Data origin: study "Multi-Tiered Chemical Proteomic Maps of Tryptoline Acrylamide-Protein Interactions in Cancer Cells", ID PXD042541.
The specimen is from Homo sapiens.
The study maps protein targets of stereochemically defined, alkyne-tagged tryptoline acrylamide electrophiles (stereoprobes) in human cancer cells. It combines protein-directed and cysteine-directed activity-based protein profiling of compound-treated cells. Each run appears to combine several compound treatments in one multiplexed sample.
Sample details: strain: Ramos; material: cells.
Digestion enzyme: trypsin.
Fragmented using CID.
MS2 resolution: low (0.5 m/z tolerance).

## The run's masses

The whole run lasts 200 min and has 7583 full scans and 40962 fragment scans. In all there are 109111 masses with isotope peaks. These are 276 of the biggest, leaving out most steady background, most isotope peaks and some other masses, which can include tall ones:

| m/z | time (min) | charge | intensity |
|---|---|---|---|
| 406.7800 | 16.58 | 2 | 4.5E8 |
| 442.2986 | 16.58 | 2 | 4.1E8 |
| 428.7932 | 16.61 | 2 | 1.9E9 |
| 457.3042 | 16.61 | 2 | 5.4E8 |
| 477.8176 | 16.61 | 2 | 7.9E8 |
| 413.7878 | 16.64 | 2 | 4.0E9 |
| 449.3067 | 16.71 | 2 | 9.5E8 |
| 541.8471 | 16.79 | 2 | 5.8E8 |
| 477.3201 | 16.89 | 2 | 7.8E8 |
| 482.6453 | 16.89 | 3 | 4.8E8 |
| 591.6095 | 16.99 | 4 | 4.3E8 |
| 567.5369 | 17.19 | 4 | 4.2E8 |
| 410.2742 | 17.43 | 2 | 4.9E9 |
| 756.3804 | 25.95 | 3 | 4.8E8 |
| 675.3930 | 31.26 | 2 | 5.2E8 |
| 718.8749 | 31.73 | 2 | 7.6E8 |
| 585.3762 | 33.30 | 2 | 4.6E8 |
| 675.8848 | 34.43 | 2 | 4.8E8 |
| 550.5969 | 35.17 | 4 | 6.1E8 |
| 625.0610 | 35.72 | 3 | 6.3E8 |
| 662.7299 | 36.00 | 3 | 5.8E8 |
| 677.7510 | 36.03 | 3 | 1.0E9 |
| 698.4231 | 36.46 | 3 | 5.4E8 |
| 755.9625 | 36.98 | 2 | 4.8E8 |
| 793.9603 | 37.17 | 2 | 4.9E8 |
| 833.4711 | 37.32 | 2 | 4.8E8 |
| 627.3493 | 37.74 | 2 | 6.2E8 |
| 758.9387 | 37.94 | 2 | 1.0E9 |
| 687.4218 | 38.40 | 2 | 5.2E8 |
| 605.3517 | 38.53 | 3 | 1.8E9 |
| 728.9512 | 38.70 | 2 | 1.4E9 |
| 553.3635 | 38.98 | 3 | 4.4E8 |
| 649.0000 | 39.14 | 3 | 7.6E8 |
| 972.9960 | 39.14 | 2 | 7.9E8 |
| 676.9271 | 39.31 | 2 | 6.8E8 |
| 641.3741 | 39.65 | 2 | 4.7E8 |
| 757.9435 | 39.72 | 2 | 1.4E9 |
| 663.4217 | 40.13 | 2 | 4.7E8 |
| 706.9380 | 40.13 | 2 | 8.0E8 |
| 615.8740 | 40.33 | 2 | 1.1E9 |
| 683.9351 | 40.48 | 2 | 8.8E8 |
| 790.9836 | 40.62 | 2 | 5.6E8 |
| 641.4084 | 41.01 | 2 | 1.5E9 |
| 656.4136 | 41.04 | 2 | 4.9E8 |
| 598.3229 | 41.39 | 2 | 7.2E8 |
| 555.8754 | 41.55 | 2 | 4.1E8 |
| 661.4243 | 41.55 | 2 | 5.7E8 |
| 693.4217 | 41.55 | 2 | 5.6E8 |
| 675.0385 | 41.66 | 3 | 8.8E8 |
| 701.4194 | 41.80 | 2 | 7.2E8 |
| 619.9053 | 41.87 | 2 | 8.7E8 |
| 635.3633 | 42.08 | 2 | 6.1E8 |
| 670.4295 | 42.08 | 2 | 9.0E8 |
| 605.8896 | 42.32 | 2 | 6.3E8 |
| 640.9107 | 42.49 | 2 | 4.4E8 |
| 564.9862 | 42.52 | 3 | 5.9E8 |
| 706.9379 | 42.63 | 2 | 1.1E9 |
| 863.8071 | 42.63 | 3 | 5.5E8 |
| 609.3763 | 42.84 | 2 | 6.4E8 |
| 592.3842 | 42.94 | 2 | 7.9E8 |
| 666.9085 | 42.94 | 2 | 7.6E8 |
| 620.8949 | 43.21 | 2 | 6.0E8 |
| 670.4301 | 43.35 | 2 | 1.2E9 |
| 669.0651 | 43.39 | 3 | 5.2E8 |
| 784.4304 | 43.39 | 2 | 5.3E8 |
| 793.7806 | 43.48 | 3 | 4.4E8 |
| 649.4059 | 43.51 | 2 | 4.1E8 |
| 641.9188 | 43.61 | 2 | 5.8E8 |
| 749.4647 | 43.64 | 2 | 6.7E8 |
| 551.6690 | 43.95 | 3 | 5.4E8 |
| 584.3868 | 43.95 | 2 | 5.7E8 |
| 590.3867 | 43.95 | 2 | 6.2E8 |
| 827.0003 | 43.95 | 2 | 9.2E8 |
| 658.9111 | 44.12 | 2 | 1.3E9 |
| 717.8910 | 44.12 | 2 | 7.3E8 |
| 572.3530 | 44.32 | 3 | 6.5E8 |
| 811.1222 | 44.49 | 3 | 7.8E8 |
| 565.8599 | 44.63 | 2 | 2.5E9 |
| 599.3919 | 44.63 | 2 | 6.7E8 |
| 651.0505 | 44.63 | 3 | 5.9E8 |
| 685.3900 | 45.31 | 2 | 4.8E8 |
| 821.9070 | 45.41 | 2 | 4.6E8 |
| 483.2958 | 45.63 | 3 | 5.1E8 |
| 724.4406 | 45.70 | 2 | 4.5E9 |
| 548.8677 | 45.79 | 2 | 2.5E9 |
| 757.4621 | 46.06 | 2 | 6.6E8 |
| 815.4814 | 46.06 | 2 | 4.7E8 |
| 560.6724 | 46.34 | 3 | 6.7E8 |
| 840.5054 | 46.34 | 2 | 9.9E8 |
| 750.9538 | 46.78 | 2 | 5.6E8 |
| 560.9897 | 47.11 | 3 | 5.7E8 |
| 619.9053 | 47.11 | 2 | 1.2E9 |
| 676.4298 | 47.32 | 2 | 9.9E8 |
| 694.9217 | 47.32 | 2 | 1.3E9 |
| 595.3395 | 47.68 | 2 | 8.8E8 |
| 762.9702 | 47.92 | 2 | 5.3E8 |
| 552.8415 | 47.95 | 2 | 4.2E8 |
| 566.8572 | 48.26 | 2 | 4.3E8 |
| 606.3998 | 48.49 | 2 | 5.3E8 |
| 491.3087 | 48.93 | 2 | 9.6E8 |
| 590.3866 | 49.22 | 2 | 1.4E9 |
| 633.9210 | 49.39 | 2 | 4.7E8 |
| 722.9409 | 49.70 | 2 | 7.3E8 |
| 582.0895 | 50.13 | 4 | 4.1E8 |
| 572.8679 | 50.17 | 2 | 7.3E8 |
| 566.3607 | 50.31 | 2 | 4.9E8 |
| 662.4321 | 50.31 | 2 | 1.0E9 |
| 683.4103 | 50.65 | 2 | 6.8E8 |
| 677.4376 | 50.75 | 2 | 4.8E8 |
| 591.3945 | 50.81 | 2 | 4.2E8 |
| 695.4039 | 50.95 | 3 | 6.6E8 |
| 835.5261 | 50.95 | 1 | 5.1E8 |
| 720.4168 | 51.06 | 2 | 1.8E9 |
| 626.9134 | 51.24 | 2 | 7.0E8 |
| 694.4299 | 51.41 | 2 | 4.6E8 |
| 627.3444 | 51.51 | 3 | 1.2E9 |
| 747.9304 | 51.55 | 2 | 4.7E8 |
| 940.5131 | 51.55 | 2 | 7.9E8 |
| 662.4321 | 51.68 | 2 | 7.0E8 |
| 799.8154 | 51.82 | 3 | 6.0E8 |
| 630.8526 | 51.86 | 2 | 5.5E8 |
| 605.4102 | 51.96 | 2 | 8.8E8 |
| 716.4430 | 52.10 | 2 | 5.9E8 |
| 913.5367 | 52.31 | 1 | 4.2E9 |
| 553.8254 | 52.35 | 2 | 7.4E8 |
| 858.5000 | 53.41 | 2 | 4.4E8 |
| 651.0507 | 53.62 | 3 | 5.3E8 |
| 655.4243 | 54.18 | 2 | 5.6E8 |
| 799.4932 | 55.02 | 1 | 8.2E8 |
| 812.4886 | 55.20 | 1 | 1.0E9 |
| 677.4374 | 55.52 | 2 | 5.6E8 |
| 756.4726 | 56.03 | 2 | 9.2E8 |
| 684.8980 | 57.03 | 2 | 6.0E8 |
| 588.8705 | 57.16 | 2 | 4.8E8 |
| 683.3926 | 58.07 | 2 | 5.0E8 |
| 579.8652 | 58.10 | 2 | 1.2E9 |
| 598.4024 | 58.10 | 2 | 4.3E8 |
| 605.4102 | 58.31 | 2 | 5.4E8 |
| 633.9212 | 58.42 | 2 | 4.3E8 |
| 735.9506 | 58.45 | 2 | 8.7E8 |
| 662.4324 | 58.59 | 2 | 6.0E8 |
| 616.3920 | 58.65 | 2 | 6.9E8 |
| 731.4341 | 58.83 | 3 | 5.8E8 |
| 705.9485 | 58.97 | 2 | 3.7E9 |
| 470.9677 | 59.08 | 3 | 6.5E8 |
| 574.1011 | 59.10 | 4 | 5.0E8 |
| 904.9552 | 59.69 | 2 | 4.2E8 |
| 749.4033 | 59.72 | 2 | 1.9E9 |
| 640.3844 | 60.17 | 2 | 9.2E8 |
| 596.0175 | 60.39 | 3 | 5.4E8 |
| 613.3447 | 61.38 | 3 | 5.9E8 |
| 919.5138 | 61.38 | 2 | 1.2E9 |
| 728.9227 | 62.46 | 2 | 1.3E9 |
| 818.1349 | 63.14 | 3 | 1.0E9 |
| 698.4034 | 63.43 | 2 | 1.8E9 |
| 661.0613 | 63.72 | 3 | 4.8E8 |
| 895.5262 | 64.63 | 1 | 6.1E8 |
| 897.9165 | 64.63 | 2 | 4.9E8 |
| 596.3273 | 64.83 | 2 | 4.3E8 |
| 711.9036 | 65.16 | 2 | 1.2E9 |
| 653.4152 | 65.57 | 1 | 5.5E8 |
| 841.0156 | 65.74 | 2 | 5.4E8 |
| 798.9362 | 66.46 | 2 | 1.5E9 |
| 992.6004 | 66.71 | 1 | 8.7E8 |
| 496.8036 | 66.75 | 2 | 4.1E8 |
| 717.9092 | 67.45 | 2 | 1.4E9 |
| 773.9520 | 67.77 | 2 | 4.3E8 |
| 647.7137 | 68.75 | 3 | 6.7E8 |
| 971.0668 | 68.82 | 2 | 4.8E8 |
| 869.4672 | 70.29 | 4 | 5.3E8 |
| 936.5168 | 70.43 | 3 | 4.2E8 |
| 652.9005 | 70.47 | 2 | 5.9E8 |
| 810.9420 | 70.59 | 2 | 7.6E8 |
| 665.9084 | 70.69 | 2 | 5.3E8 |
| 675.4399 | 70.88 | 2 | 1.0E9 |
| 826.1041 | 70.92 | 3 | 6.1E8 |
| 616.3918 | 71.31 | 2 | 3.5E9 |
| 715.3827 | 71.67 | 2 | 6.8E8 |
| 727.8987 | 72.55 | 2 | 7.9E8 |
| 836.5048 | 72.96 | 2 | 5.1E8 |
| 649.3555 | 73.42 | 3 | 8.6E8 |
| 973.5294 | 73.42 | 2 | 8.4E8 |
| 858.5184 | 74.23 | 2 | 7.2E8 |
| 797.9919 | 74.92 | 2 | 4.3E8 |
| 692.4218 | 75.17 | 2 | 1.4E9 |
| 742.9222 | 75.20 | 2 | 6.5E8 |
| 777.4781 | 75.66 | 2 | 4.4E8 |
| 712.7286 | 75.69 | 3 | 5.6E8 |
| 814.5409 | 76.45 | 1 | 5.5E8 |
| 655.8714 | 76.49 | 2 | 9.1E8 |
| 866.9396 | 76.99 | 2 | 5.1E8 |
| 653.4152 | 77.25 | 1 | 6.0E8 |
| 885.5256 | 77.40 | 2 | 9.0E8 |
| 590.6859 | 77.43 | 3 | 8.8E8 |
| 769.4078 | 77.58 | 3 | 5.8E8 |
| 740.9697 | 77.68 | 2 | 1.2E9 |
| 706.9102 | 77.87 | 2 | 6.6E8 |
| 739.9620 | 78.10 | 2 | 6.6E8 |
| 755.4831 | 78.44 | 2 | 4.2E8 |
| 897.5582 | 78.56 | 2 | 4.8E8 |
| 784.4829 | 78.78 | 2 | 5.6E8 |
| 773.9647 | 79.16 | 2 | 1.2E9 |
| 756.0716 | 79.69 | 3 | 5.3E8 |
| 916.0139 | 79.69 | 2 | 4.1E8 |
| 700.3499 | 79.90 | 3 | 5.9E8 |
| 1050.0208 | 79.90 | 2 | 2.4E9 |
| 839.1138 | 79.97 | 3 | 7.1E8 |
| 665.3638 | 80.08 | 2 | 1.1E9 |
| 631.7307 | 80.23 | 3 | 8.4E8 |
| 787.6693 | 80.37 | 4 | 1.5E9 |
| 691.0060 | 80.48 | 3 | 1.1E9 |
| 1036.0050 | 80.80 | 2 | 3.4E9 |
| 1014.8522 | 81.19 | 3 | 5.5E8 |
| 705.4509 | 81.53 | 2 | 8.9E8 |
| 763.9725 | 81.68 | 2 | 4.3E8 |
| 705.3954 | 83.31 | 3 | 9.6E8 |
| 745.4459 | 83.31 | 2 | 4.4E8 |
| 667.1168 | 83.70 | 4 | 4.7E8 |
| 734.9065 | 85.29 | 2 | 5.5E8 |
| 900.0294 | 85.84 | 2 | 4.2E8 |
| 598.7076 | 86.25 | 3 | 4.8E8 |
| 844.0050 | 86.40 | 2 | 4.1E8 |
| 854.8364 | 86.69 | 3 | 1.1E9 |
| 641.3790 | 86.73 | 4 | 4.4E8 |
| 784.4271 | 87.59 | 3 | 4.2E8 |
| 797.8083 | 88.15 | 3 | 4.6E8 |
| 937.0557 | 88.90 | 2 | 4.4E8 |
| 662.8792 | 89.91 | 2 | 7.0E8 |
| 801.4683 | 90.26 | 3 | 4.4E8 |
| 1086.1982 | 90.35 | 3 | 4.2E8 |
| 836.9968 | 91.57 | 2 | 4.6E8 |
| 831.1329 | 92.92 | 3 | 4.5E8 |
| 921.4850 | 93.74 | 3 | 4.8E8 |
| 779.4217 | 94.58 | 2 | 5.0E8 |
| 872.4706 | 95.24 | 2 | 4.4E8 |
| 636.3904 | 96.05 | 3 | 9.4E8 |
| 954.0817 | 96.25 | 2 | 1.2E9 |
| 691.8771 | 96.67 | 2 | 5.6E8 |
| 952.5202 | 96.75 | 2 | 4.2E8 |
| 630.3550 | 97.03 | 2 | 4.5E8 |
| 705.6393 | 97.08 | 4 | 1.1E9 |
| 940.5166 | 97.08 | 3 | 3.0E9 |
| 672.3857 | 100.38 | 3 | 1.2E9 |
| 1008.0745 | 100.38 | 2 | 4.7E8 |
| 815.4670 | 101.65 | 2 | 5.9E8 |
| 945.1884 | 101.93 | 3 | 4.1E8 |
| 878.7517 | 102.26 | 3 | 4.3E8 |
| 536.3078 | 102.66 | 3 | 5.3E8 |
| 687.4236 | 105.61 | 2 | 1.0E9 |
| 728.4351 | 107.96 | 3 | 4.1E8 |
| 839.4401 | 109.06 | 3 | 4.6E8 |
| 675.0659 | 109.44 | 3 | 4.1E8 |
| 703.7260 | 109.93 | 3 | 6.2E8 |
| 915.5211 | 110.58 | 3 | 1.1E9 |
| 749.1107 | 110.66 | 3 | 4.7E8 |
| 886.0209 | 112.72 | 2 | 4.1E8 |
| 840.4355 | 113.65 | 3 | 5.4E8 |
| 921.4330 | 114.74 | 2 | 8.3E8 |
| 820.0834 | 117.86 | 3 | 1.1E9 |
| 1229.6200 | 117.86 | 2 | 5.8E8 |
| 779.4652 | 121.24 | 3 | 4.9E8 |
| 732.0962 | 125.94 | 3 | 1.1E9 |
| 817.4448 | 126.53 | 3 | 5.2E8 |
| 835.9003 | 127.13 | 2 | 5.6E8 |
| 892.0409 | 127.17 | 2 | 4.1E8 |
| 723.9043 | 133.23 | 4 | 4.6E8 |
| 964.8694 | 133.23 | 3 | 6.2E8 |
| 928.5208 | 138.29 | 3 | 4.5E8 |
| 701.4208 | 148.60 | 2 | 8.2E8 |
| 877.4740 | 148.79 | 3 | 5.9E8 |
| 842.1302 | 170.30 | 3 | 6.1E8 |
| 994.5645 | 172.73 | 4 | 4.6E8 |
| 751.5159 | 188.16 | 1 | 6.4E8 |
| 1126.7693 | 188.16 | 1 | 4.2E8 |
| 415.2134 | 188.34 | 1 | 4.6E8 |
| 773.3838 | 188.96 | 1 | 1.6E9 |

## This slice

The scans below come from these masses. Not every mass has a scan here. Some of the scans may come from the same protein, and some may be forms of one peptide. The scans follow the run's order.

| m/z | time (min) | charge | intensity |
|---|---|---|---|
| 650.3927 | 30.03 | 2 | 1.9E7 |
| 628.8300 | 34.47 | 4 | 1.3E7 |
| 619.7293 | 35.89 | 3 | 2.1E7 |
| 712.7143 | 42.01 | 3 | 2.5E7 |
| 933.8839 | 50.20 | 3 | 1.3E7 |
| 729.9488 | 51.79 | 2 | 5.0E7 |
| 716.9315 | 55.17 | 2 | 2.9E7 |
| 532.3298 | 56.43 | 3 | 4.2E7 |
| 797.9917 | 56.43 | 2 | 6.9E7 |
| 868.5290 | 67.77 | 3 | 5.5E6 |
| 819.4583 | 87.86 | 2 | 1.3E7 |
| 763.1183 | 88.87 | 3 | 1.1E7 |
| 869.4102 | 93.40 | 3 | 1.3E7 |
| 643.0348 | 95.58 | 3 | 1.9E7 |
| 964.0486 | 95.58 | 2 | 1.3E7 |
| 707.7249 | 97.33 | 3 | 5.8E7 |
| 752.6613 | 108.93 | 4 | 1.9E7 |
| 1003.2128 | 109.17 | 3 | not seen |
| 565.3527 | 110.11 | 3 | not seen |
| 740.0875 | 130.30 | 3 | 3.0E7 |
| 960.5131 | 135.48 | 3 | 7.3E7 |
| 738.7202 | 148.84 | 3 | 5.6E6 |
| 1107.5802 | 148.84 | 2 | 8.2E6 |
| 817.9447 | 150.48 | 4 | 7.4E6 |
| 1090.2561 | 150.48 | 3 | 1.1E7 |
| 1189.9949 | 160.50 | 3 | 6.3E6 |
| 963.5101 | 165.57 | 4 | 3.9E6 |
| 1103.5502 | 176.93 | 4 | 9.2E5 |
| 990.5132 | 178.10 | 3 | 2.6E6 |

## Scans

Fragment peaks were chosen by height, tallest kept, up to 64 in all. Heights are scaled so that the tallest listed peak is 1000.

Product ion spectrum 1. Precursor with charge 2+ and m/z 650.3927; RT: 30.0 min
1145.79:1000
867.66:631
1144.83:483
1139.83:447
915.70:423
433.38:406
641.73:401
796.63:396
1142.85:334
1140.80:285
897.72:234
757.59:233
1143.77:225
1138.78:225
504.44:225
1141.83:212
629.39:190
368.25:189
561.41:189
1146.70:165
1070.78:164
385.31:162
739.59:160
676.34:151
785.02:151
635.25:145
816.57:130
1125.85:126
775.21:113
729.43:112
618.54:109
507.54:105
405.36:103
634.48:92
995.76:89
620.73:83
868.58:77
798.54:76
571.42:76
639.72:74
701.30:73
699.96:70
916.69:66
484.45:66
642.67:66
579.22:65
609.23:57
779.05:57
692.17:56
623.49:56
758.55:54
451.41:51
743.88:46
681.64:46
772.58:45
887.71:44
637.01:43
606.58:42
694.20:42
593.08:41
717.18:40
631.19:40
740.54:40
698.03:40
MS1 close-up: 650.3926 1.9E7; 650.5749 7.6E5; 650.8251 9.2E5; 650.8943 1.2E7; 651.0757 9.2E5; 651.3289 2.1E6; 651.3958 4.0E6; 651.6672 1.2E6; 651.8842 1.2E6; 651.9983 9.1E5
Candidate: (tmtpro)-QAGPASVPLR
Certainty: 99%
Ions assigned: 368.25 = y_3-NH3, 385.31 = y_3, 405.36 = a_1, 433.38 = b_1, 484.45 = y_4, 504.44 = b_2, 561.41 = b_3, 571.42 = y_5, 641.73 = parent-H2O++, 729.43 = b_5, 739.59 = y_7, 740.54 = y_7 isotope, 796.63 = y_8, 798.54 = b_6-H2O, 816.57 = b_6, 867.66 = y_9, 868.58 = y_9 isotope, 887.71 = a_7, 897.72 = b_7-H2O, 915.70 = b_7, 916.69 = b_7 isotope, 995.76 = b_8-NH3, 1125.85 = b_9

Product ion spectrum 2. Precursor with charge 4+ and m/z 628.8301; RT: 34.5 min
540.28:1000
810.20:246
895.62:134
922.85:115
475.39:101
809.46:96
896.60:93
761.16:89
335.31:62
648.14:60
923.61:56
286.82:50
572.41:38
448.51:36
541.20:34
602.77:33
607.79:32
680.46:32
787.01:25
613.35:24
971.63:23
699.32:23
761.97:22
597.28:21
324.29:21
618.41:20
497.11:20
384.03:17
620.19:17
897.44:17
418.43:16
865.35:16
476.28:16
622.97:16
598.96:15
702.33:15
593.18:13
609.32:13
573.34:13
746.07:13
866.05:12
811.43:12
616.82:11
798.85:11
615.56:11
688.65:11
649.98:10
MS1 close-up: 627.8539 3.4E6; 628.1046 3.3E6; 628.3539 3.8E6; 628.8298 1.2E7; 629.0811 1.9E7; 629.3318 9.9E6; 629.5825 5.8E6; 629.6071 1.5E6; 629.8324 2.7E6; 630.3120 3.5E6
Candidate: (tmtpro)-LGPPPEPPGGLC(cam)HGHPQPQVH
Certainty: 90%
Ions assigned: 475.39 = b_2, 476.28 = b_2 isotope, 540.28 = y_15+++, 572.41 = b_3, 573.34 = b_3 isotope, 699.32 = y_20+++, 761.16 = y_14++, 809.46 = y_15++, 895.62 = b_6, 896.60 = b_6 isotope, 922.85 = y_17++

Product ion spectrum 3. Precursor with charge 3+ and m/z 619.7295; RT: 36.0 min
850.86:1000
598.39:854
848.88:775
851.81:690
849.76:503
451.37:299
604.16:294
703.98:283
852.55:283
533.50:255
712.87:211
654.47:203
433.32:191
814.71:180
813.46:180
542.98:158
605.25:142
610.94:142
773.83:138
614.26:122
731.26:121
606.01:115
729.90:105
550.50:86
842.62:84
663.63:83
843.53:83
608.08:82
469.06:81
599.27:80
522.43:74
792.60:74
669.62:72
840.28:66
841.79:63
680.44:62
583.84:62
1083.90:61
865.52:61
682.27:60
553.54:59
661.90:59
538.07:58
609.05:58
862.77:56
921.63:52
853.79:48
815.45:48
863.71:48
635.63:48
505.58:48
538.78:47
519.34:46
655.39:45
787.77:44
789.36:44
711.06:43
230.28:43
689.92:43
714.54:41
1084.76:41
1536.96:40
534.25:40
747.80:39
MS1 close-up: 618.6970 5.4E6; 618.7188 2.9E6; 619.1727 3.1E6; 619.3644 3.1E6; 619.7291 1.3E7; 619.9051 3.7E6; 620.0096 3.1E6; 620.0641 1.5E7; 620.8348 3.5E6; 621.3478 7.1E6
Candidate: (tmtpro)-QK(tmtpro)AEELVK(tmtpro)
Certainty: 99%
Ions assigned: 451.37 = y_1, 469.06 = b_3++, 533.50 = b_4++, 550.50 = y_2, 654.47 = b_6++, 663.63 = y_3, 703.98 = b_7++ or y_7-H2O++, 712.87 = y_7++, 792.60 = y_4, 865.52 = b_2, 921.63 = y_5

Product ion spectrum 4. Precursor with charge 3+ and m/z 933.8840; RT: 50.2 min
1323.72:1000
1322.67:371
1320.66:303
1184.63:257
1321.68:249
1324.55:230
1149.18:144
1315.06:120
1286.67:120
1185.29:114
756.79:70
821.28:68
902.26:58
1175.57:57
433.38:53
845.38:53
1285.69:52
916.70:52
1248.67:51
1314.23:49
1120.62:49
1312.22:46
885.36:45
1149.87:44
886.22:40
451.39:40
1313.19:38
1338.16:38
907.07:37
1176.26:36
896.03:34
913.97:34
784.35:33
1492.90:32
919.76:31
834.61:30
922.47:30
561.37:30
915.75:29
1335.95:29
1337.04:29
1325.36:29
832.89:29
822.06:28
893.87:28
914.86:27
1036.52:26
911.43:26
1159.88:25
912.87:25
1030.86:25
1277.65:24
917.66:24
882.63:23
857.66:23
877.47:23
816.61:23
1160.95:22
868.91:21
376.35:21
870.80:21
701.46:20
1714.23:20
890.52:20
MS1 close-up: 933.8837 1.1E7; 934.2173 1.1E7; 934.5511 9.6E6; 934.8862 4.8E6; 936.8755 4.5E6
Candidate: (tmtpro)-QAGPASVPLRTEEEFK(tmtpro)K(tmtpro)
Certainty: 90%
Ions assigned: 451.39 = y_1, 561.37 = b_3, 816.61 = b_6, 1030.86 = y_3, 1159.88 = y_4, 1160.95 = y_4 isotope, 1184.63 = y_16++

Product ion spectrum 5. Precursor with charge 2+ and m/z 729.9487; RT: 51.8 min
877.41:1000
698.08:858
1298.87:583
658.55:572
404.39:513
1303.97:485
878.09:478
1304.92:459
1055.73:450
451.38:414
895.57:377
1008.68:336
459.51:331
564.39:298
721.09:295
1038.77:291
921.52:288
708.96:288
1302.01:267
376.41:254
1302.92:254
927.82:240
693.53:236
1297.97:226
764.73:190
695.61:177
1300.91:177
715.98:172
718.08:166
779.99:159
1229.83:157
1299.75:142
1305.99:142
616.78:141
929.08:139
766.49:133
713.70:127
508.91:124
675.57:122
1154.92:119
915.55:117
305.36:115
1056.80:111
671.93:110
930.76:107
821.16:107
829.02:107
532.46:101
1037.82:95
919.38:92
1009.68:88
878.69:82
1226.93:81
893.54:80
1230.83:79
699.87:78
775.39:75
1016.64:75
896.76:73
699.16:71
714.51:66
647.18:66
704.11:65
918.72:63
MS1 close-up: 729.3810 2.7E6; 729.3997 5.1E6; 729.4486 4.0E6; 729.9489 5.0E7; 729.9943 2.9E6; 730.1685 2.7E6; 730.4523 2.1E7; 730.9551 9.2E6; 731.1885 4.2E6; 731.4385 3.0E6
Candidate: (tmtpro)-VQYAELK(tmtpro)
Certainty: 99%
Ions assigned: 376.41 = a_1, 404.39 = b_1, 451.38 = y_1, 532.46 = b_2, 564.39 = y_2, 675.57 = y_3-H2O, 693.53 = y_3, 695.61 = b_3, 721.09 = parent-H2O++, 766.49 = b_4, 895.57 = b_5, 896.76 = b_5 isotope, 1008.68 = b_6, 1009.68 = b_6 isotope, 1055.73 = y_6, 1056.80 = y_6 isotope

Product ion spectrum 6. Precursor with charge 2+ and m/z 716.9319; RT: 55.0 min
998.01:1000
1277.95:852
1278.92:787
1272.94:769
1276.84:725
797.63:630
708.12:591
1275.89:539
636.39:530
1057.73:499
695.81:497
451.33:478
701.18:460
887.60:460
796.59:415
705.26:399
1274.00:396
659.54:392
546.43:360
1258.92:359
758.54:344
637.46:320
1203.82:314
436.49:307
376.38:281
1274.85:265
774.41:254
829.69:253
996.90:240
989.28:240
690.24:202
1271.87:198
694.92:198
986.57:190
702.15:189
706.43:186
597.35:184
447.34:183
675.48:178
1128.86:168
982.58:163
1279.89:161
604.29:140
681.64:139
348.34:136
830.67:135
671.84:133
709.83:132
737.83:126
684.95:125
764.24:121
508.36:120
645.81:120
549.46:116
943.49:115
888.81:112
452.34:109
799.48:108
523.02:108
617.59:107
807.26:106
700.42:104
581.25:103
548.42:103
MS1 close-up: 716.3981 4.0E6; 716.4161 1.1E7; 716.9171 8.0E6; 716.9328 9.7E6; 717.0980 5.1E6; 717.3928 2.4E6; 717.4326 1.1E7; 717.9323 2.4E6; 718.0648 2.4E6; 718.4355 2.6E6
Candidate: (tmtpro)-AAVLVANTVDR
Certainty: 99%
Ions assigned: 348.34 = a_1, 376.38 = b_1, 447.34 = b_2, 546.43 = b_3, 604.29 = y_5, 659.54 = b_4, 675.48 = y_6, 708.12 = parent-H2O++, 758.54 = b_5, 774.41 = y_7, 829.69 = b_6, 830.67 = b_6 isotope, 887.60 = y_8, 986.57 = y_9, 1057.73 = y_10, 1258.92 = b_10

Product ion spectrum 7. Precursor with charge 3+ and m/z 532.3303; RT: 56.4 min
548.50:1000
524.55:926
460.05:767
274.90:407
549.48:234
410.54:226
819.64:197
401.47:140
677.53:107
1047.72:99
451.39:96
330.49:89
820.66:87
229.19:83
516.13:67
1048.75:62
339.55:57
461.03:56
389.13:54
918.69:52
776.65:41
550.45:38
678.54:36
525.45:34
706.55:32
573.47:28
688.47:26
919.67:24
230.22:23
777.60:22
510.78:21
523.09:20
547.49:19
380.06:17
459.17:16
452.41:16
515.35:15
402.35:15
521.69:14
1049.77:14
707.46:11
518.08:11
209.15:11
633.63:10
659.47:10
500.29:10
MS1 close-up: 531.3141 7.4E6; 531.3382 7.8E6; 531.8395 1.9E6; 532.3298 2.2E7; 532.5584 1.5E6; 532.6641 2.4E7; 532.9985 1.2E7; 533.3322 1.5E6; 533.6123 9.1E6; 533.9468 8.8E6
Candidate: (tmtpro)-LNSSIVEPK(tmtpro)
Certainty: 99%
Ions assigned: 274.90 = y_2++, 330.49 = y_3-H2O++, 339.55 = y_3++, 389.13 = y_4++, 401.47 = b_5-H2O++, 410.54 = b_5++, 451.39 = y_1, 452.41 = y_1 isotope, 460.05 = b_6++, 524.55 = b_7++, 548.50 = y_2, 549.48 = y_2 isotope, 677.53 = y_3, 678.54 = y_3 isotope, 688.47 = b_4-H2O, 706.55 = b_4, 707.46 = b_4 isotope, 776.65 = y_4, 777.60 = y_4 isotope, 819.64 = b_5, 820.66 = b_5 isotope, 918.69 = b_6, 919.67 = b_6 isotope, 1047.72 = b_7, 1048.75 = b_7 isotope

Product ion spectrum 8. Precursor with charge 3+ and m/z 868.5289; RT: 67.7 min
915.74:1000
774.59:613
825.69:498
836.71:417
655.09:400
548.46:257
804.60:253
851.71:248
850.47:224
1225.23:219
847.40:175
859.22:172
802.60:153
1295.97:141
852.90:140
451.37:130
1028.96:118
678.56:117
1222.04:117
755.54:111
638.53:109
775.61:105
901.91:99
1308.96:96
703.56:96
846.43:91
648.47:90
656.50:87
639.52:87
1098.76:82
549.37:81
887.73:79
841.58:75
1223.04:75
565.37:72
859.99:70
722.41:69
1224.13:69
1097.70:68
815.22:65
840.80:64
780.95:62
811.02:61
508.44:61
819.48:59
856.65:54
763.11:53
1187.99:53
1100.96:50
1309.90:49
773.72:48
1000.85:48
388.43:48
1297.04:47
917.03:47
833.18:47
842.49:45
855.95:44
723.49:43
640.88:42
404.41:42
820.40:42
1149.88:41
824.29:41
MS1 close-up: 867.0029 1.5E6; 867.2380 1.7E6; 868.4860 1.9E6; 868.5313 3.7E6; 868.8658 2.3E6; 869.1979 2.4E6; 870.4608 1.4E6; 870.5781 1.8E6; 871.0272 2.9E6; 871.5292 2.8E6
Candidate: (tmtpro)-VQESQK(tmtpro)PPTLIPEPK(tmtpro)
Certainty: 99%
Ions assigned: 404.41 = b_1, 451.37 = y_1, 548.46 = y_2, 549.37 = y_2 isotope, 648.47 = y_9++, 655.09 = b_6++, 703.56 = b_7++, 774.59 = y_4, 775.61 = y_4 isotope, 802.60 = b_9++, 859.22 = b_10++, 887.73 = y_5, 915.74 = b_11++, 1000.85 = y_6, 1028.96 = b_13++, 1100.96 = y_14++, 1295.97 = y_9, 1297.04 = y_9 isotope, 1308.96 = b_6, 1309.90 = b_6 isotope

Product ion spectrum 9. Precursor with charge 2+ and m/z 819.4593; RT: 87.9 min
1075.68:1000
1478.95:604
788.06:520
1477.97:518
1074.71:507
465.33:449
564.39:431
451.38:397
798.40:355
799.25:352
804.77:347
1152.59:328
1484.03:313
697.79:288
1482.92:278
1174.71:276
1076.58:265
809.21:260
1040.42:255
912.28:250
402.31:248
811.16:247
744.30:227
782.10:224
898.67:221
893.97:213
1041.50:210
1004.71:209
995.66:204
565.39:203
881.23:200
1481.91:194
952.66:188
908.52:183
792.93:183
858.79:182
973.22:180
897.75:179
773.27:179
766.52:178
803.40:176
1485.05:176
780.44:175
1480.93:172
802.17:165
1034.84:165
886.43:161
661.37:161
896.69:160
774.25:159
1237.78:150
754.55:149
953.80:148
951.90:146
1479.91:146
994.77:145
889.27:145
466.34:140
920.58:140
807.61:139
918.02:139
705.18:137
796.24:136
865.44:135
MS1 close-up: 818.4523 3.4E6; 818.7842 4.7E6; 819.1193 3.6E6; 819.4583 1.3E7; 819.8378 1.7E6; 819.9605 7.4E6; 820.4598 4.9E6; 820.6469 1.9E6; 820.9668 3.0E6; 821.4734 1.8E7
Candidate: (tmtpro)-C(cam)VPYAVIEGAVR
Certainty: 90%
Ions assigned: 402.31 = y_4, 465.33 = b_1, 466.34 = b_1 isotope, 564.39 = b_2, 565.39 = b_2 isotope, 661.37 = b_3, 994.77 = b_6, 1074.71 = y_10

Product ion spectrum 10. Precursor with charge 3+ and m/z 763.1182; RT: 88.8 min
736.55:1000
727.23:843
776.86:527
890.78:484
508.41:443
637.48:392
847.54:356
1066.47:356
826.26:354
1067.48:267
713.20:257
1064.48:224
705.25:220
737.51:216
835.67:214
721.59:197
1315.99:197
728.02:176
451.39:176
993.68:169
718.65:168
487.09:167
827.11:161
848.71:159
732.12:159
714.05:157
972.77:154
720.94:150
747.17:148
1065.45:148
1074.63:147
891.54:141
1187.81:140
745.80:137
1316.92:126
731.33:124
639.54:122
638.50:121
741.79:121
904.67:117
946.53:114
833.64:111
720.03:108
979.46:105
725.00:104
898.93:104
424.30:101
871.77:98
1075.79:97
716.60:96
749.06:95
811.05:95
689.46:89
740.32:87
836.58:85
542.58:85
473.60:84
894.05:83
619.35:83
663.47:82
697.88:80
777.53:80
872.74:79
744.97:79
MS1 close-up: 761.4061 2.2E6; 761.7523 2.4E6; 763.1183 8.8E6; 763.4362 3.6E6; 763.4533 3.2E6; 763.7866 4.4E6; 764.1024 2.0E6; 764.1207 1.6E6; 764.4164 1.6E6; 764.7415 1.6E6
Candidate: (tmtpro)-NVTLDVQIQHVVEGK(tmtpro)
Certainty: 99%
Ions assigned: 451.39 = y_1, 487.09 = y_6++, 508.41 = y_2, 619.35 = b_3 or y_3-H2O, 637.48 = y_3, 638.50 = y_3 isotope, 720.94 = y_10++, 727.23 = b_10++, 736.55 = y_4, 737.51 = y_4 isotope, 776.86 = b_11++, 826.26 = b_12++, 835.67 = y_5, 836.58 = y_5 isotope, 847.54 = b_5, 848.71 = b_5 isotope, 890.78 = b_13++, 946.53 = b_6, 972.77 = y_6, 1074.63 = b_7, 1075.79 = b_7 isotope, 1187.81 = b_8

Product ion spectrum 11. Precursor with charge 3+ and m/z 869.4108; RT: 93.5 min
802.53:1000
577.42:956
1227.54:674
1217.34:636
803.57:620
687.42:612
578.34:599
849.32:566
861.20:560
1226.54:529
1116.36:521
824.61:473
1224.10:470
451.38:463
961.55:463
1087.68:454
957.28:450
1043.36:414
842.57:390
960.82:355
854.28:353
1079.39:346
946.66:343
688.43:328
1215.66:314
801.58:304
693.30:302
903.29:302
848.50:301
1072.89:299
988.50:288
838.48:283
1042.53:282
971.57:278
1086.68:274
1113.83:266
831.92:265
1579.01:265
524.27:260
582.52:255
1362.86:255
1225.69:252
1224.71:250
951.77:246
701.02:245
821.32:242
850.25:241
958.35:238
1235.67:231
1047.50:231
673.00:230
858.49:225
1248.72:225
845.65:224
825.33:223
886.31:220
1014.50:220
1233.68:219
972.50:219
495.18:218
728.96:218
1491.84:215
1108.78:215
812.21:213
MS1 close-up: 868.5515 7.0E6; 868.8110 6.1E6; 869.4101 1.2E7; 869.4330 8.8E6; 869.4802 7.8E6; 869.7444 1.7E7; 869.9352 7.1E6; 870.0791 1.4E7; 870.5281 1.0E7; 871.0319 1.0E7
Candidate: (tmtpro)-SANPQWQEQFDFHYFSDR
Certainty: 99%
Ions assigned: 524.27 = y_4, 577.42 = b_3, 687.42 = y_5, 688.43 = y_5 isotope, 802.53 = b_5, 803.57 = b_5 isotope, 824.61 = y_6, 903.29 = y_13++, 951.77 = b_13-H2O++, 960.82 = b_13++, 971.57 = y_7 or b_6-NH3, 988.50 = b_6, 1072.89 = y_16++, 1086.68 = y_8, 1233.68 = y_9

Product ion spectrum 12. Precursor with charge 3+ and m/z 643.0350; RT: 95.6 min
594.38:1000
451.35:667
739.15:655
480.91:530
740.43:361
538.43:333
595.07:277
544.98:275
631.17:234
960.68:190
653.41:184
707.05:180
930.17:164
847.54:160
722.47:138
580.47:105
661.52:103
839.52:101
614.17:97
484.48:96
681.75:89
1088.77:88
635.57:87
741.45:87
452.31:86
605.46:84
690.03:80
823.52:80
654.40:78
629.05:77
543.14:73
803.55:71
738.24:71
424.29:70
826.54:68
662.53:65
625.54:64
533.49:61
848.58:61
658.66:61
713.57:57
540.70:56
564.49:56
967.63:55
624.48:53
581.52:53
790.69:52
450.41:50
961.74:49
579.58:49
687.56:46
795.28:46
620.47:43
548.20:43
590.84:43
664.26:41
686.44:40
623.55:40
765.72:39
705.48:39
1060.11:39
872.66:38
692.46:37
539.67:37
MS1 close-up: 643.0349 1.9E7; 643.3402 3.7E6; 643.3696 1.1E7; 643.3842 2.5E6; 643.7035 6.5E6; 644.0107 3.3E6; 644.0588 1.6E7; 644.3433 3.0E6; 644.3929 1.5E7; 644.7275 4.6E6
Candidate: (tmtpro)-DLQWIQVSDSK(tmtpro)
Certainty: 99%
Ions assigned: 451.35 = y_1, 452.31 = y_1 isotope, 480.91 = b_5++, 484.48 = y_6++, 533.49 = b_2, 538.43 = y_2, 544.98 = b_6++, 594.38 = b_7++, 653.41 = y_3, 654.40 = y_3 isotope, 661.52 = b_3, 722.47 = y_4-H2O, 739.15 = b_10++, 740.43 = y_4, 741.45 = y_4 isotope, 839.52 = y_5, 847.54 = b_4, 848.58 = b_4 isotope, 960.68 = b_5, 961.74 = b_5 isotope, 967.63 = y_6, 1088.77 = b_6

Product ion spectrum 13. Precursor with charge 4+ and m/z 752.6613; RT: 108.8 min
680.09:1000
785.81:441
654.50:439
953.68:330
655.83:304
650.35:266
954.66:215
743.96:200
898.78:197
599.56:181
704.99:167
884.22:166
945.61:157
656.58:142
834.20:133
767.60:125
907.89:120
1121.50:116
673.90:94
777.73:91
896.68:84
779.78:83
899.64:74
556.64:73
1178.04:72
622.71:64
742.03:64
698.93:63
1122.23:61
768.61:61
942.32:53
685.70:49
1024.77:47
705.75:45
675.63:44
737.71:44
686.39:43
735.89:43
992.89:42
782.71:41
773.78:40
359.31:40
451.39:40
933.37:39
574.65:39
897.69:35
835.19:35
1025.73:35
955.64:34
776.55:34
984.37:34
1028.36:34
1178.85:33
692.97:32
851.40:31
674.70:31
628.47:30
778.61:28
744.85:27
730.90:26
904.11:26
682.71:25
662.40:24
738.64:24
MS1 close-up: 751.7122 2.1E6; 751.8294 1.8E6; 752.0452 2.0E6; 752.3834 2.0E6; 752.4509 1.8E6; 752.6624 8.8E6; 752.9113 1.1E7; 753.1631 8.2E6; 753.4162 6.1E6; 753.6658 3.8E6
Candidate: K(tmtpro)TFSHELSDFGLESTAGEIPVVAIR
Certainty: 75%
Not ruled out: (tmtpro)-KTFSHELSDFGLESTAGEIPVVAIR, probability 20%
Ions assigned for the leading candidate: 359.31 = y_3, 599.56 = b_13+++, 654.50 = y_6, 704.99 = b_17+++, 767.60 = y_7, 777.73 = b_11++, 785.81 = b_19+++, 834.20 = b_12++, 884.22 = b_22+++, 896.68 = y_8, 897.69 = y_8 isotope, 898.78 = b_13++, 907.89 = b_23+++, 945.61 = b_24+++, 953.68 = y_9, 954.66 = y_9 isotope, 1024.77 = y_10, 1025.73 = y_10 isotope, 1121.50 = b_18++

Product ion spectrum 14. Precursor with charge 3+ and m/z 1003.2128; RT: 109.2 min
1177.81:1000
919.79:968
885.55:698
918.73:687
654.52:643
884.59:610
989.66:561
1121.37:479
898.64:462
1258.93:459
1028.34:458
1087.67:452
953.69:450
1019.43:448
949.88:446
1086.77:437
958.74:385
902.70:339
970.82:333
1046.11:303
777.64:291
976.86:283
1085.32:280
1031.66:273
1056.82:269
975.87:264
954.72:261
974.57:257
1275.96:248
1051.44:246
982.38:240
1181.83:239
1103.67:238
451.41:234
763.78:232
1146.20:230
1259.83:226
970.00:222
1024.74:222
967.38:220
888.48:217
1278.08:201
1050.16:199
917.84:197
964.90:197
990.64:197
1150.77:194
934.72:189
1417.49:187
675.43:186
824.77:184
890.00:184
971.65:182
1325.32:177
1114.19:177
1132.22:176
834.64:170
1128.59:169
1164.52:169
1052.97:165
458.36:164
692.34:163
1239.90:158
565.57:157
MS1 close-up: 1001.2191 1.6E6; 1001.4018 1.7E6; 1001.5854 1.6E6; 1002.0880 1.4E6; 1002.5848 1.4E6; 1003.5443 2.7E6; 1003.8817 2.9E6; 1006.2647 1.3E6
Candidate: K(tmtpro)TFSHELSDFGLESTAGEIPVVAIR
Certainty: 90%
Not ruled out: (tmtpro)-KTFSHELSDFGLESTAGEIPVVAIR, probability 5%
Ions assigned for the leading candidate: 458.36 = y_4, 654.52 = y_6, 675.43 = b_9++, 777.64 = b_11++, 888.48 = b_5-NH3, 898.64 = b_13++, 953.69 = y_9, 954.72 = y_9 isotope, 1024.74 = y_10, 1028.34 = b_16++, 1056.82 = b_17++, 1121.37 = b_18++, 1164.52 = y_22++, 1177.81 = b_19++, 1275.96 = b_21++, 1325.32 = b_22++, 1417.49 = b_24++

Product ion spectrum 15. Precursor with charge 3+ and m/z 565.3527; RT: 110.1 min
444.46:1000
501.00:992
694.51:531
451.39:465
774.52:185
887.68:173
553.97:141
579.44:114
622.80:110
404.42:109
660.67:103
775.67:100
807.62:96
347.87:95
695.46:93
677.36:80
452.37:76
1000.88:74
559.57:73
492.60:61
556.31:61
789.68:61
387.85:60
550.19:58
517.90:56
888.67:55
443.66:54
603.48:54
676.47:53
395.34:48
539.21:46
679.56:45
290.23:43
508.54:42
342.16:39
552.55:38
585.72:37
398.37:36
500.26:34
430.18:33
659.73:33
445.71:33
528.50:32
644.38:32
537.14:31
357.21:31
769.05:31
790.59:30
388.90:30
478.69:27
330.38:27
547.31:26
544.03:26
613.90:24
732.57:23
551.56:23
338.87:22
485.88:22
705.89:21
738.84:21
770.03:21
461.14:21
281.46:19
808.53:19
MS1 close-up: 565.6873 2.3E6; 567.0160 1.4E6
Candidate: (tmtpro)-ELINIIDQK(tmtpro)
Certainty: 99%
Ions assigned: 347.87 = y_3++, 387.85 = b_4++, 404.42 = y_4++, 444.46 = b_5++, 451.39 = y_1, 452.37 = y_1 isotope, 501.00 = b_6++, 517.90 = y_6++, 579.44 = y_2, 622.80 = b_8++, 660.67 = b_3, 676.47 = y_3-H2O, 694.51 = y_3, 695.46 = y_3 isotope, 774.52 = b_4, 775.67 = b_4 isotope, 807.62 = y_4, 808.53 = y_4 isotope, 887.68 = b_5, 888.67 = b_5 isotope, 1000.88 = b_6

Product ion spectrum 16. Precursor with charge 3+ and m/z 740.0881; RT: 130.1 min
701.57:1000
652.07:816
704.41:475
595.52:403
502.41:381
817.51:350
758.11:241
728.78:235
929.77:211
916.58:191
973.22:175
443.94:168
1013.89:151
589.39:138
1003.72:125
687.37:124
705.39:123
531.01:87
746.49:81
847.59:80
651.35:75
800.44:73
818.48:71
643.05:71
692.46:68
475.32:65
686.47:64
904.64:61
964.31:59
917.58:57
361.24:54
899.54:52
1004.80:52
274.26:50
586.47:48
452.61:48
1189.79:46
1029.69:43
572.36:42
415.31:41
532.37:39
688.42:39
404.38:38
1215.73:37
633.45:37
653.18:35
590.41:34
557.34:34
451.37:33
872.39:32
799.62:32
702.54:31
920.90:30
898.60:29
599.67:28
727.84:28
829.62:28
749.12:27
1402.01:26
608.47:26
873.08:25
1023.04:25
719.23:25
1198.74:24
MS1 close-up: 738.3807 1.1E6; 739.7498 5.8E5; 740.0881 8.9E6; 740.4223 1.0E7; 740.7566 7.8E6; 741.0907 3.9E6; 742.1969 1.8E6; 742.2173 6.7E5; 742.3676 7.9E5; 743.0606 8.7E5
Candidate: (tmtpro)-VGATLTGVGELVLDNNSVR
Certainty: 99%
Ions assigned: 274.26 = y_2, 361.24 = y_3, 404.38 = b_1, 475.32 = y_4, 502.41 = b_8++, 531.01 = b_9++, 532.37 = b_3, 572.36 = y_5-NH3, 586.47 = b_10-H2O++, 589.39 = y_5, 590.41 = y_5 isotope, 595.52 = b_10++, 608.47 = y_11++, 633.45 = b_4, 643.05 = b_11-H2O++, 652.07 = b_11++, 687.37 = y_6-NH3, 688.42 = y_6-NH3 isotope, 692.46 = b_12-H2O++, 701.57 = b_12++, 704.41 = y_6, 705.39 = y_6 isotope, 746.49 = b_5, 749.12 = b_13-H2O++, 758.11 = b_13++, 800.44 = y_7-NH3, 817.51 = y_7, 818.48 = y_7 isotope, 829.62 = b_6-H2O, 847.59 = b_6, 898.60 = y_8-H2O, 904.64 = b_7, 916.58 = y_8, 917.58 = y_8 isotope, 929.77 = b_16++, 973.22 = b_17++, 1003.72 = b_8, 1004.80 = b_8 isotope, 1013.89 = b_18-H2O++, 1029.69 = y_9, 1189.79 = b_10, 1215.73 = y_11, 1402.01 = b_12

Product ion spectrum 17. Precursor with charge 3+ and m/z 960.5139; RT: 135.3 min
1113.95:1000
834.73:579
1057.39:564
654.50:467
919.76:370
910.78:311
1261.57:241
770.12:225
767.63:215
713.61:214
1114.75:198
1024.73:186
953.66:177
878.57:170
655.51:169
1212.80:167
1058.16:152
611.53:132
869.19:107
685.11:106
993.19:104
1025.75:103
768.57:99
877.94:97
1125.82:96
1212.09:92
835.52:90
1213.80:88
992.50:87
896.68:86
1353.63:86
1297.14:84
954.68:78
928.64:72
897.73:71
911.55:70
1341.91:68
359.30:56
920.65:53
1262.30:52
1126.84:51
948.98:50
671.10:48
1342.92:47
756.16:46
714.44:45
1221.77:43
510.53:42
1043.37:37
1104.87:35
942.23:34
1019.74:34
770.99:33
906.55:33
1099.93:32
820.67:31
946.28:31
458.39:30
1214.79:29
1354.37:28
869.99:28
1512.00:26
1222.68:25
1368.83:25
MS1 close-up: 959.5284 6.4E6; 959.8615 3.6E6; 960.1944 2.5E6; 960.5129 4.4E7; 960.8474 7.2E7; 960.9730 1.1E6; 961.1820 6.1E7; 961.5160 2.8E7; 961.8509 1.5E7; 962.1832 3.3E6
Against scan 14, this peptide measures about 128.10 Da lighter. Shared peaks include that scan's y_4, y_6, y_9 and y_10. Moved by the same mass, divided by the ion's charge: scan 14's b_9++ to 611.53 (b_8++ here), b_11++ to 713.61 (b_10++ here), b_13++ to 834.73 (b_12++ here), b_17++ to 992.50 (b_16++ here), b_18++ to 1057.39 (b_17++ here).
Candidate: (tmtpro)-TFSHELSDFGLESTAGEIPVVAIR
Certainty: 99%
Ions assigned: 359.30 = y_3, 458.39 = y_4, 510.53 = b_6++, 611.53 = b_8++, 654.50 = y_6, 655.51 = y_6 isotope, 685.11 = b_9++, 713.61 = b_10++, 767.63 = y_7, 768.57 = y_7 isotope, 770.12 = b_11++, 834.73 = b_12++, 869.19 = b_13-H2O++, 877.94 = b_13++, 896.68 = y_8, 906.55 = b_5, 919.76 = b_14-H2O++, 928.64 = b_14++, 953.66 = y_9, 954.68 = y_9 isotope, 992.50 = b_16++, 1019.74 = b_6, 1024.73 = y_10, 1025.75 = y_10 isotope, 1057.39 = b_17++, 1113.95 = b_18++, 1125.82 = y_11, 1126.84 = y_11 isotope, 1212.09 = b_20++, 1212.80 = y_12, 1213.80 = y_12 isotope, 1221.77 = b_8, 1222.68 = b_8 isotope, 1261.57 = b_21++, 1297.14 = b_22++, 1341.91 = y_13, 1342.92 = y_13 isotope, 1353.63 = b_23++, 1368.83 = b_9, 1512.00 = y_15

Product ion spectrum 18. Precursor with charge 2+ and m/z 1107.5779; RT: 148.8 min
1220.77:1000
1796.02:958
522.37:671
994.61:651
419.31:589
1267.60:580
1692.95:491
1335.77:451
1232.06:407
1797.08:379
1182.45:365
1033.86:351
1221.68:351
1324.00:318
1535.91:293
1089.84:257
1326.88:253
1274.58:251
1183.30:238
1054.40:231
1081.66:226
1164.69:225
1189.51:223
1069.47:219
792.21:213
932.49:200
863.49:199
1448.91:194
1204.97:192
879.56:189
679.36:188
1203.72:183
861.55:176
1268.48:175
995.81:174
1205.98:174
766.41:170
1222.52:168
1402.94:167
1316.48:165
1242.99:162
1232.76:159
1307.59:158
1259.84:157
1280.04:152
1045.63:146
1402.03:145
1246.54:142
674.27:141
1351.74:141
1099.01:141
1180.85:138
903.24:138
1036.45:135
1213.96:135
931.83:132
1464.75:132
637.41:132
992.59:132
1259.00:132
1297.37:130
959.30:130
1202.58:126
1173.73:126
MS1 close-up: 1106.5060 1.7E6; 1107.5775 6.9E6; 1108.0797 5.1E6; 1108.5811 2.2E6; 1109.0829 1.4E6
Candidate: (tmtpro)-NPYSIDNNELLDFLSR
Certainty: 99%
Ions assigned: 419.31 = b_1, 522.37 = y_4, 637.41 = y_5, 679.36 = b_3, 766.41 = b_4, 861.55 = b_5-H2O, 863.49 = y_7, 879.56 = b_5, 992.59 = y_8, 994.61 = b_6, 995.81 = b_6 isotope, 1099.01 = parent-H2O++, 1203.72 = y_10-NH3, 1220.77 = y_10, 1221.68 = y_10 isotope, 1335.77 = y_11, 1351.74 = b_9, 1448.91 = y_12, 1464.75 = b_10, 1535.91 = y_13, 1692.95 = b_12, 1796.02 = y_15, 1797.08 = y_15 isotope

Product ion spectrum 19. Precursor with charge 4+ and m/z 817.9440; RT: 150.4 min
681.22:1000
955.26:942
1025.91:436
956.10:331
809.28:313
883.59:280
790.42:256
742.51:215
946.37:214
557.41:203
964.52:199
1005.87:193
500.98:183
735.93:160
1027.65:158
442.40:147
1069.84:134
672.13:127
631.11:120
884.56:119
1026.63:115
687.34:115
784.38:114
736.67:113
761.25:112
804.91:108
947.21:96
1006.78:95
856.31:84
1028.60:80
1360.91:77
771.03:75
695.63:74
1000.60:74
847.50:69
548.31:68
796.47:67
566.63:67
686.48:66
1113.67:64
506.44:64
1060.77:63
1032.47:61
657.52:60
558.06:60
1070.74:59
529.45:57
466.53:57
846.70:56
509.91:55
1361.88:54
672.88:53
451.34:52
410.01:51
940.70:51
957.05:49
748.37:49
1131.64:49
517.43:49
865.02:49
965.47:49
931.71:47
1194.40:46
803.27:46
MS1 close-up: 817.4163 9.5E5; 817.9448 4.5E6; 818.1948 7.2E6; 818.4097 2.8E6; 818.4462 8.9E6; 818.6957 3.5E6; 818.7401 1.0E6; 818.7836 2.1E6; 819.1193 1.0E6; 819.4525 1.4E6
Candidate: (tmtpro)-ALEEALSIQTPPSSPPTAFGSPEGAGALLR
Certainty: 90%
Ions assigned: 442.40 = y_9++, 529.45 = y_5, 657.52 = y_7, 681.22 = b_10++, 771.03 = y_16++, 790.42 = a_5, 883.59 = y_9, 884.56 = y_9 isotope, 931.71 = b_6, 955.26 = y_20++, 1000.60 = b_7-H2O, 1005.87 = y_21++, 1027.65 = y_11, 1028.60 = y_11 isotope, 1069.84 = y_22++, 1113.67 = b_8-H2O, 1131.64 = b_8, 1360.91 = b_10

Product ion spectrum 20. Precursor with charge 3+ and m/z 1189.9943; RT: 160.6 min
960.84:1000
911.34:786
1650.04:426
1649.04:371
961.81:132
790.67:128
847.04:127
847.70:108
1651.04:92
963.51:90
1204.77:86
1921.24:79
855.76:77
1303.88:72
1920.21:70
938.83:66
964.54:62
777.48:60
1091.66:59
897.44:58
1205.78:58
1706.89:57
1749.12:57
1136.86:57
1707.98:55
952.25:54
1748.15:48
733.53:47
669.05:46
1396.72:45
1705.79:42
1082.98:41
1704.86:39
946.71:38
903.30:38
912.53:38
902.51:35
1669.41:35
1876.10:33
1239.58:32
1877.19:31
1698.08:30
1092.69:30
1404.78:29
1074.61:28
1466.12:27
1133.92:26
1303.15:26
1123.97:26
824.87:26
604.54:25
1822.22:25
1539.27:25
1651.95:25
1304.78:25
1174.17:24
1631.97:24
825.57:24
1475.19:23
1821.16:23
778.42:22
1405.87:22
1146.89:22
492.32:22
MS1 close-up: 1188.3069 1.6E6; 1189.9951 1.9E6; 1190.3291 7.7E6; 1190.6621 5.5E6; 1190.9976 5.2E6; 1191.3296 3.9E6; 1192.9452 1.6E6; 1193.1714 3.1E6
Candidate: (tmtpro)-ELVK(tmtpro)EEENLQVPFTVLQGEGVEFLGR
Certainty: 99%
Ions assigned: 492.32 = y_4, 669.05 = b_6++, 733.53 = b_7++, 777.48 = y_7, 778.42 = y_7 isotope, 790.67 = b_8++, 847.04 = b_9++, 911.34 = b_10++, 938.83 = y_17++, 960.84 = b_11++, 963.51 = y_9, 964.54 = y_9 isotope, 1082.98 = b_13++, 1091.66 = y_10, 1092.69 = y_10 isotope, 1204.77 = y_11, 1205.78 = y_11 isotope, 1239.58 = b_16++, 1303.88 = y_12, 1304.78 = y_12 isotope, 1404.78 = y_13, 1405.87 = y_13 isotope, 1631.97 = y_15-NH3, 1649.04 = y_15, 1650.04 = y_15 isotope, 1748.15 = y_16, 1749.12 = y_16 isotope, 1821.16 = b_10, 1822.22 = b_10 isotope, 1876.10 = y_17, 1877.19 = y_17 isotope, 1920.21 = b_11, 1921.24 = b_11 isotope

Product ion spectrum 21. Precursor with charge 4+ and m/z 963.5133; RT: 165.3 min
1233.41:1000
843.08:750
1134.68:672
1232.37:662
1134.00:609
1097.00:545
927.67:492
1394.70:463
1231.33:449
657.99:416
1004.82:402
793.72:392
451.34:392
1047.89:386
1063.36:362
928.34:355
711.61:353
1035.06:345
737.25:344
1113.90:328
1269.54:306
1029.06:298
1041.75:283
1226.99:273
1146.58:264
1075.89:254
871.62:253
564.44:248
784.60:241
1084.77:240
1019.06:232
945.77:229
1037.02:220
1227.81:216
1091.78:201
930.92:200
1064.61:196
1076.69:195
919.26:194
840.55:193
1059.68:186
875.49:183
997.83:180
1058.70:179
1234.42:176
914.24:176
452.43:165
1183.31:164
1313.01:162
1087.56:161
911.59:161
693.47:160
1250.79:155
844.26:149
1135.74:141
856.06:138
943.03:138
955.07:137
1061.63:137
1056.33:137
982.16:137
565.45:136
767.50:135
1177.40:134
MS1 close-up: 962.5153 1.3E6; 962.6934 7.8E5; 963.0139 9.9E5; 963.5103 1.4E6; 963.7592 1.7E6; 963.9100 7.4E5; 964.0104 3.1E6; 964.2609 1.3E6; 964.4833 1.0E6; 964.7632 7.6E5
Candidate: (tmtpro)-FISDK(tmtpro)DASIVGFFDDSFSEAHSEFLK(tmtpro)
Certainty: 99%
Ions assigned: 451.34 = y_1, 564.44 = y_2, 657.99 = b_6++, 693.47 = b_7++ or y_3-H2O, 711.61 = y_3, 737.25 = b_8++, 767.50 = b_4, 793.72 = b_9++ or y_11++, 840.55 = y_4, 843.08 = b_10++, 871.62 = b_11++, 927.67 = y_5, 982.16 = y_14++, 1004.82 = b_22+++, 1019.06 = b_13++, 1029.06 = y_22+++, 1047.89 = b_23+++, 1134.00 = b_15++ or y_17++, 1177.40 = b_16++, 1250.79 = b_17++, 1269.54 = y_20++, 1394.70 = b_20++

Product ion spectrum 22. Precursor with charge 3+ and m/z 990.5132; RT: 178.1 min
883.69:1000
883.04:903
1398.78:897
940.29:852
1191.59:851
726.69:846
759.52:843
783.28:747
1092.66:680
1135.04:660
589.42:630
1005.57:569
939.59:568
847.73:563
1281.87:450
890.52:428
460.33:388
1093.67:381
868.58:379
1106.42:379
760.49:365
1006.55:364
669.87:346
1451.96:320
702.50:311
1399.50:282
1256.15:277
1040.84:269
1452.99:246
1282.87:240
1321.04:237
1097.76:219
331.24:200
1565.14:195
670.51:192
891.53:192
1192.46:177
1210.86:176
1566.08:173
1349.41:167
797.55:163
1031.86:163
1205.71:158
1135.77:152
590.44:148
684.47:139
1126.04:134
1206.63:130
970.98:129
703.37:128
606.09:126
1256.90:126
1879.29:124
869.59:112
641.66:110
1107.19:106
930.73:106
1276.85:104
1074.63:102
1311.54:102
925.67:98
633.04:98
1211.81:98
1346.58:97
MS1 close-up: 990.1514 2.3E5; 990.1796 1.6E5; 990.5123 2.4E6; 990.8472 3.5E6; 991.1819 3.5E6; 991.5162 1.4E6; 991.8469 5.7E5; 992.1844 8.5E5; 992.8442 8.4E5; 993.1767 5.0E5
Candidate: (tmtpro)-SYELAGGDLAGLLEALSDMGLEEGVR
Certainty: 99%
Ions assigned: 331.24 = y_3, 460.33 = y_4, 589.42 = y_5, 590.44 = y_5 isotope, 606.09 = b_9++, 641.66 = b_10++, 684.47 = b_3, 702.50 = y_6, 726.69 = b_12++, 759.52 = y_7, 760.49 = y_7 isotope, 783.28 = b_13++, 797.55 = b_4, 847.73 = b_14++, 868.58 = b_5, 869.59 = b_5 isotope, 883.04 = b_15++, 890.52 = y_8, 891.53 = y_8 isotope, 925.67 = b_6, 930.73 = b_16-H2O++, 939.59 = b_16++, 1005.57 = y_9, 1006.55 = y_9 isotope, 1031.86 = b_18-H2O++, 1040.84 = b_18++, 1074.63 = y_10-H2O, 1092.66 = y_10, 1093.67 = y_10 isotope, 1106.42 = b_19++, 1135.04 = b_20++, 1191.59 = b_21++, 1205.71 = y_11, 1206.63 = y_11 isotope, 1210.86 = b_9, 1211.81 = b_9 isotope, 1276.85 = y_12, 1281.87 = b_10, 1282.87 = b_10 isotope, 1311.54 = b_23-H2O++, 1451.96 = b_12, 1452.99 = b_12 isotope

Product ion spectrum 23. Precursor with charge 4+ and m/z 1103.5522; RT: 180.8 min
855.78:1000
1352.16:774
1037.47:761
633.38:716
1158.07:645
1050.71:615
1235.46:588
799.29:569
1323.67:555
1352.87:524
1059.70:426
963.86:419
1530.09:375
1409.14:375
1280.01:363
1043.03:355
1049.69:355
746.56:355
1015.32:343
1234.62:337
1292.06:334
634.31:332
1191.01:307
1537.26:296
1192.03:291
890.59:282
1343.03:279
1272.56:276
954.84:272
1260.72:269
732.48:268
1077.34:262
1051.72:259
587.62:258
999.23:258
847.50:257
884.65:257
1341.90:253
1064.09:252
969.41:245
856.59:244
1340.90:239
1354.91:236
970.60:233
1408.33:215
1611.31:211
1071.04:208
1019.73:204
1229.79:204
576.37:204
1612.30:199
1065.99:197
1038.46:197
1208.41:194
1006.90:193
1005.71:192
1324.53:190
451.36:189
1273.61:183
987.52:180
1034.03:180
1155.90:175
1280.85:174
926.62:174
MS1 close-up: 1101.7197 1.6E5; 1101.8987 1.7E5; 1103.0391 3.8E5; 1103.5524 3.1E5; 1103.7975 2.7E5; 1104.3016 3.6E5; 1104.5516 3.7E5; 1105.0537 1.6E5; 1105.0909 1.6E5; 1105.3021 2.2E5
Candidate: no peptide assigned

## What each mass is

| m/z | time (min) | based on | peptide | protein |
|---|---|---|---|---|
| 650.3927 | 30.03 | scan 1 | (tmtpro)-QAGPASVPLR | PDIA3 |
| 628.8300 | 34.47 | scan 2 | (tmtpro)-LGPPPEPPGGLC(cam)HGHPQPQVH | NFKB2 |
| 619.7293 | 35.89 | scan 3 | (tmtpro)-QK(tmtpro)AEELVK(tmtpro) | TNIP1 |
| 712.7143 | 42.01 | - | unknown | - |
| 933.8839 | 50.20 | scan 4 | (tmtpro)-QAGPASVPLRTEEEFK(tmtpro)K(tmtpro) | PDIA3 |
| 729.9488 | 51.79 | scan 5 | (tmtpro)-VQYAELK(tmtpro) | MCTP2 |
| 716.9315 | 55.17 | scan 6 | (tmtpro)-AAVLVANTVDR | MTMR4 |
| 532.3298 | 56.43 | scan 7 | (tmtpro)-LNSSIVEPK(tmtpro) | NFKB2 |
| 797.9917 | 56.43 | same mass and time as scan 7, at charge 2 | (tmtpro)-LNSSIVEPK(tmtpro) | NFKB2 |
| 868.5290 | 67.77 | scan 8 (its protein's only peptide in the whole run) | (tmtpro)-VQESQK(tmtpro)PPTLIPEPK(tmtpro) | JMJD1C (rests on one peptide) |
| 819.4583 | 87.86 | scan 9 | (tmtpro)-C(cam)VPYAVIEGAVR | MUL1 |
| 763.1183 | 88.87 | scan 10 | (tmtpro)-NVTLDVQIQHVVEGK(tmtpro) | KIF20B |
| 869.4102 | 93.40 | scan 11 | (tmtpro)-SANPQWQEQFDFHYFSDR | MCTP2 |
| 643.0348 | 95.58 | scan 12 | (tmtpro)-DLQWIQVSDSK(tmtpro) | KIF20B |
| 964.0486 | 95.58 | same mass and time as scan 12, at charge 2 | (tmtpro)-DLQWIQVSDSK(tmtpro) | KIF20B |
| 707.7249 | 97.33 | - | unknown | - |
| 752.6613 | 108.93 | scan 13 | K(tmtpro)TFSHELSDFGLESTAGEIPVVAIR (site uncertain) | PDIA3 |
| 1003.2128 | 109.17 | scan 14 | K(tmtpro)TFSHELSDFGLESTAGEIPVVAIR (site uncertain) | PDIA3 |
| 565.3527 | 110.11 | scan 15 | (tmtpro)-ELINIIDQK(tmtpro) | KIF20B |
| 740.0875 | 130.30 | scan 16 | (tmtpro)-VGATLTGVGELVLDNNSVR | MUL1 |
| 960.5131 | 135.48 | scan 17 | (tmtpro)-TFSHELSDFGLESTAGEIPVVAIR | PDIA3 |
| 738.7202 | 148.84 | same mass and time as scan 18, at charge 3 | (tmtpro)-NPYSIDNNELLDFLSR | MCTP2 |
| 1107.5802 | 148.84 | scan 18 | (tmtpro)-NPYSIDNNELLDFLSR | MCTP2 |
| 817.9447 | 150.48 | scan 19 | (tmtpro)-ALEEALSIQTPPSSPPTAFGSPEGAGALLR | TNIP1 |
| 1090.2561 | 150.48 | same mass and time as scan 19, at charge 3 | (tmtpro)-ALEEALSIQTPPSSPPTAFGSPEGAGALLR | TNIP1 |
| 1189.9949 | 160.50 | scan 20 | (tmtpro)-ELVK(tmtpro)EEENLQVPFTVLQGEGVEFLGR | MTMR4 |
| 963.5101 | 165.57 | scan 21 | (tmtpro)-FISDK(tmtpro)DASIVGFFDDSFSEAHSEFLK(tmtpro) | PDIA3 |
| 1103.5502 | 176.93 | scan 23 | unknown | - |
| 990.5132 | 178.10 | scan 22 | (tmtpro)-SYELAGGDLAGLLEALSDMGLEEGVR | NFKB2 |

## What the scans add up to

- Scans 1, 4, 13, 14, 17 and 21: 5 peptides of Protein disulfide-isomerase A3 (PDIA3, P30101). These scans cover residues 131-173 and 305-329 of its 505 residues.
- Scans 2, 7 and 22: 3 peptides of Nuclear factor NF-kappa-B p100 subunit (NFKB2, Q00653). These scans cover residues 20-28, 820-845 and 880-900 of its 900 residues.
- Scans 3 and 19: 2 peptides of TNFAIP3-interacting protein 1 (TNIP1, Q15025). These scans cover residues 61-68 and 422-451 of its 636 residues.
- Scans 5, 11 and 18: 3 peptides of Multiple C2 and transmembrane domain-containing protein 2 (MCTP2, Q6DN12). These scans cover residues 395-412, 834-849 and 857-863 of its 878 residues.
- Scans 6 and 20: 2 peptides of Phosphatidylinositol-3,5-bisphosphate 3-phosphatase MTMR4 (MTMR4, Q9NYA4). These scans cover residues 22-47 and 388-398 of its 1195 residues.
- Scans 9 and 16: 2 peptides of Mitochondrial ubiquitin ligase activator of NFKB 1 (MUL1, Q969V5). These scans cover residues 62-73 and 191-209 of its 352 residues.
- Scans 10, 12 and 15: 3 peptides of Kinesin-like protein KIF20B (KIF20B, Q96Q89). These scans cover residues 314-324, 768-776 and 1132-1146 of its 1820 residues.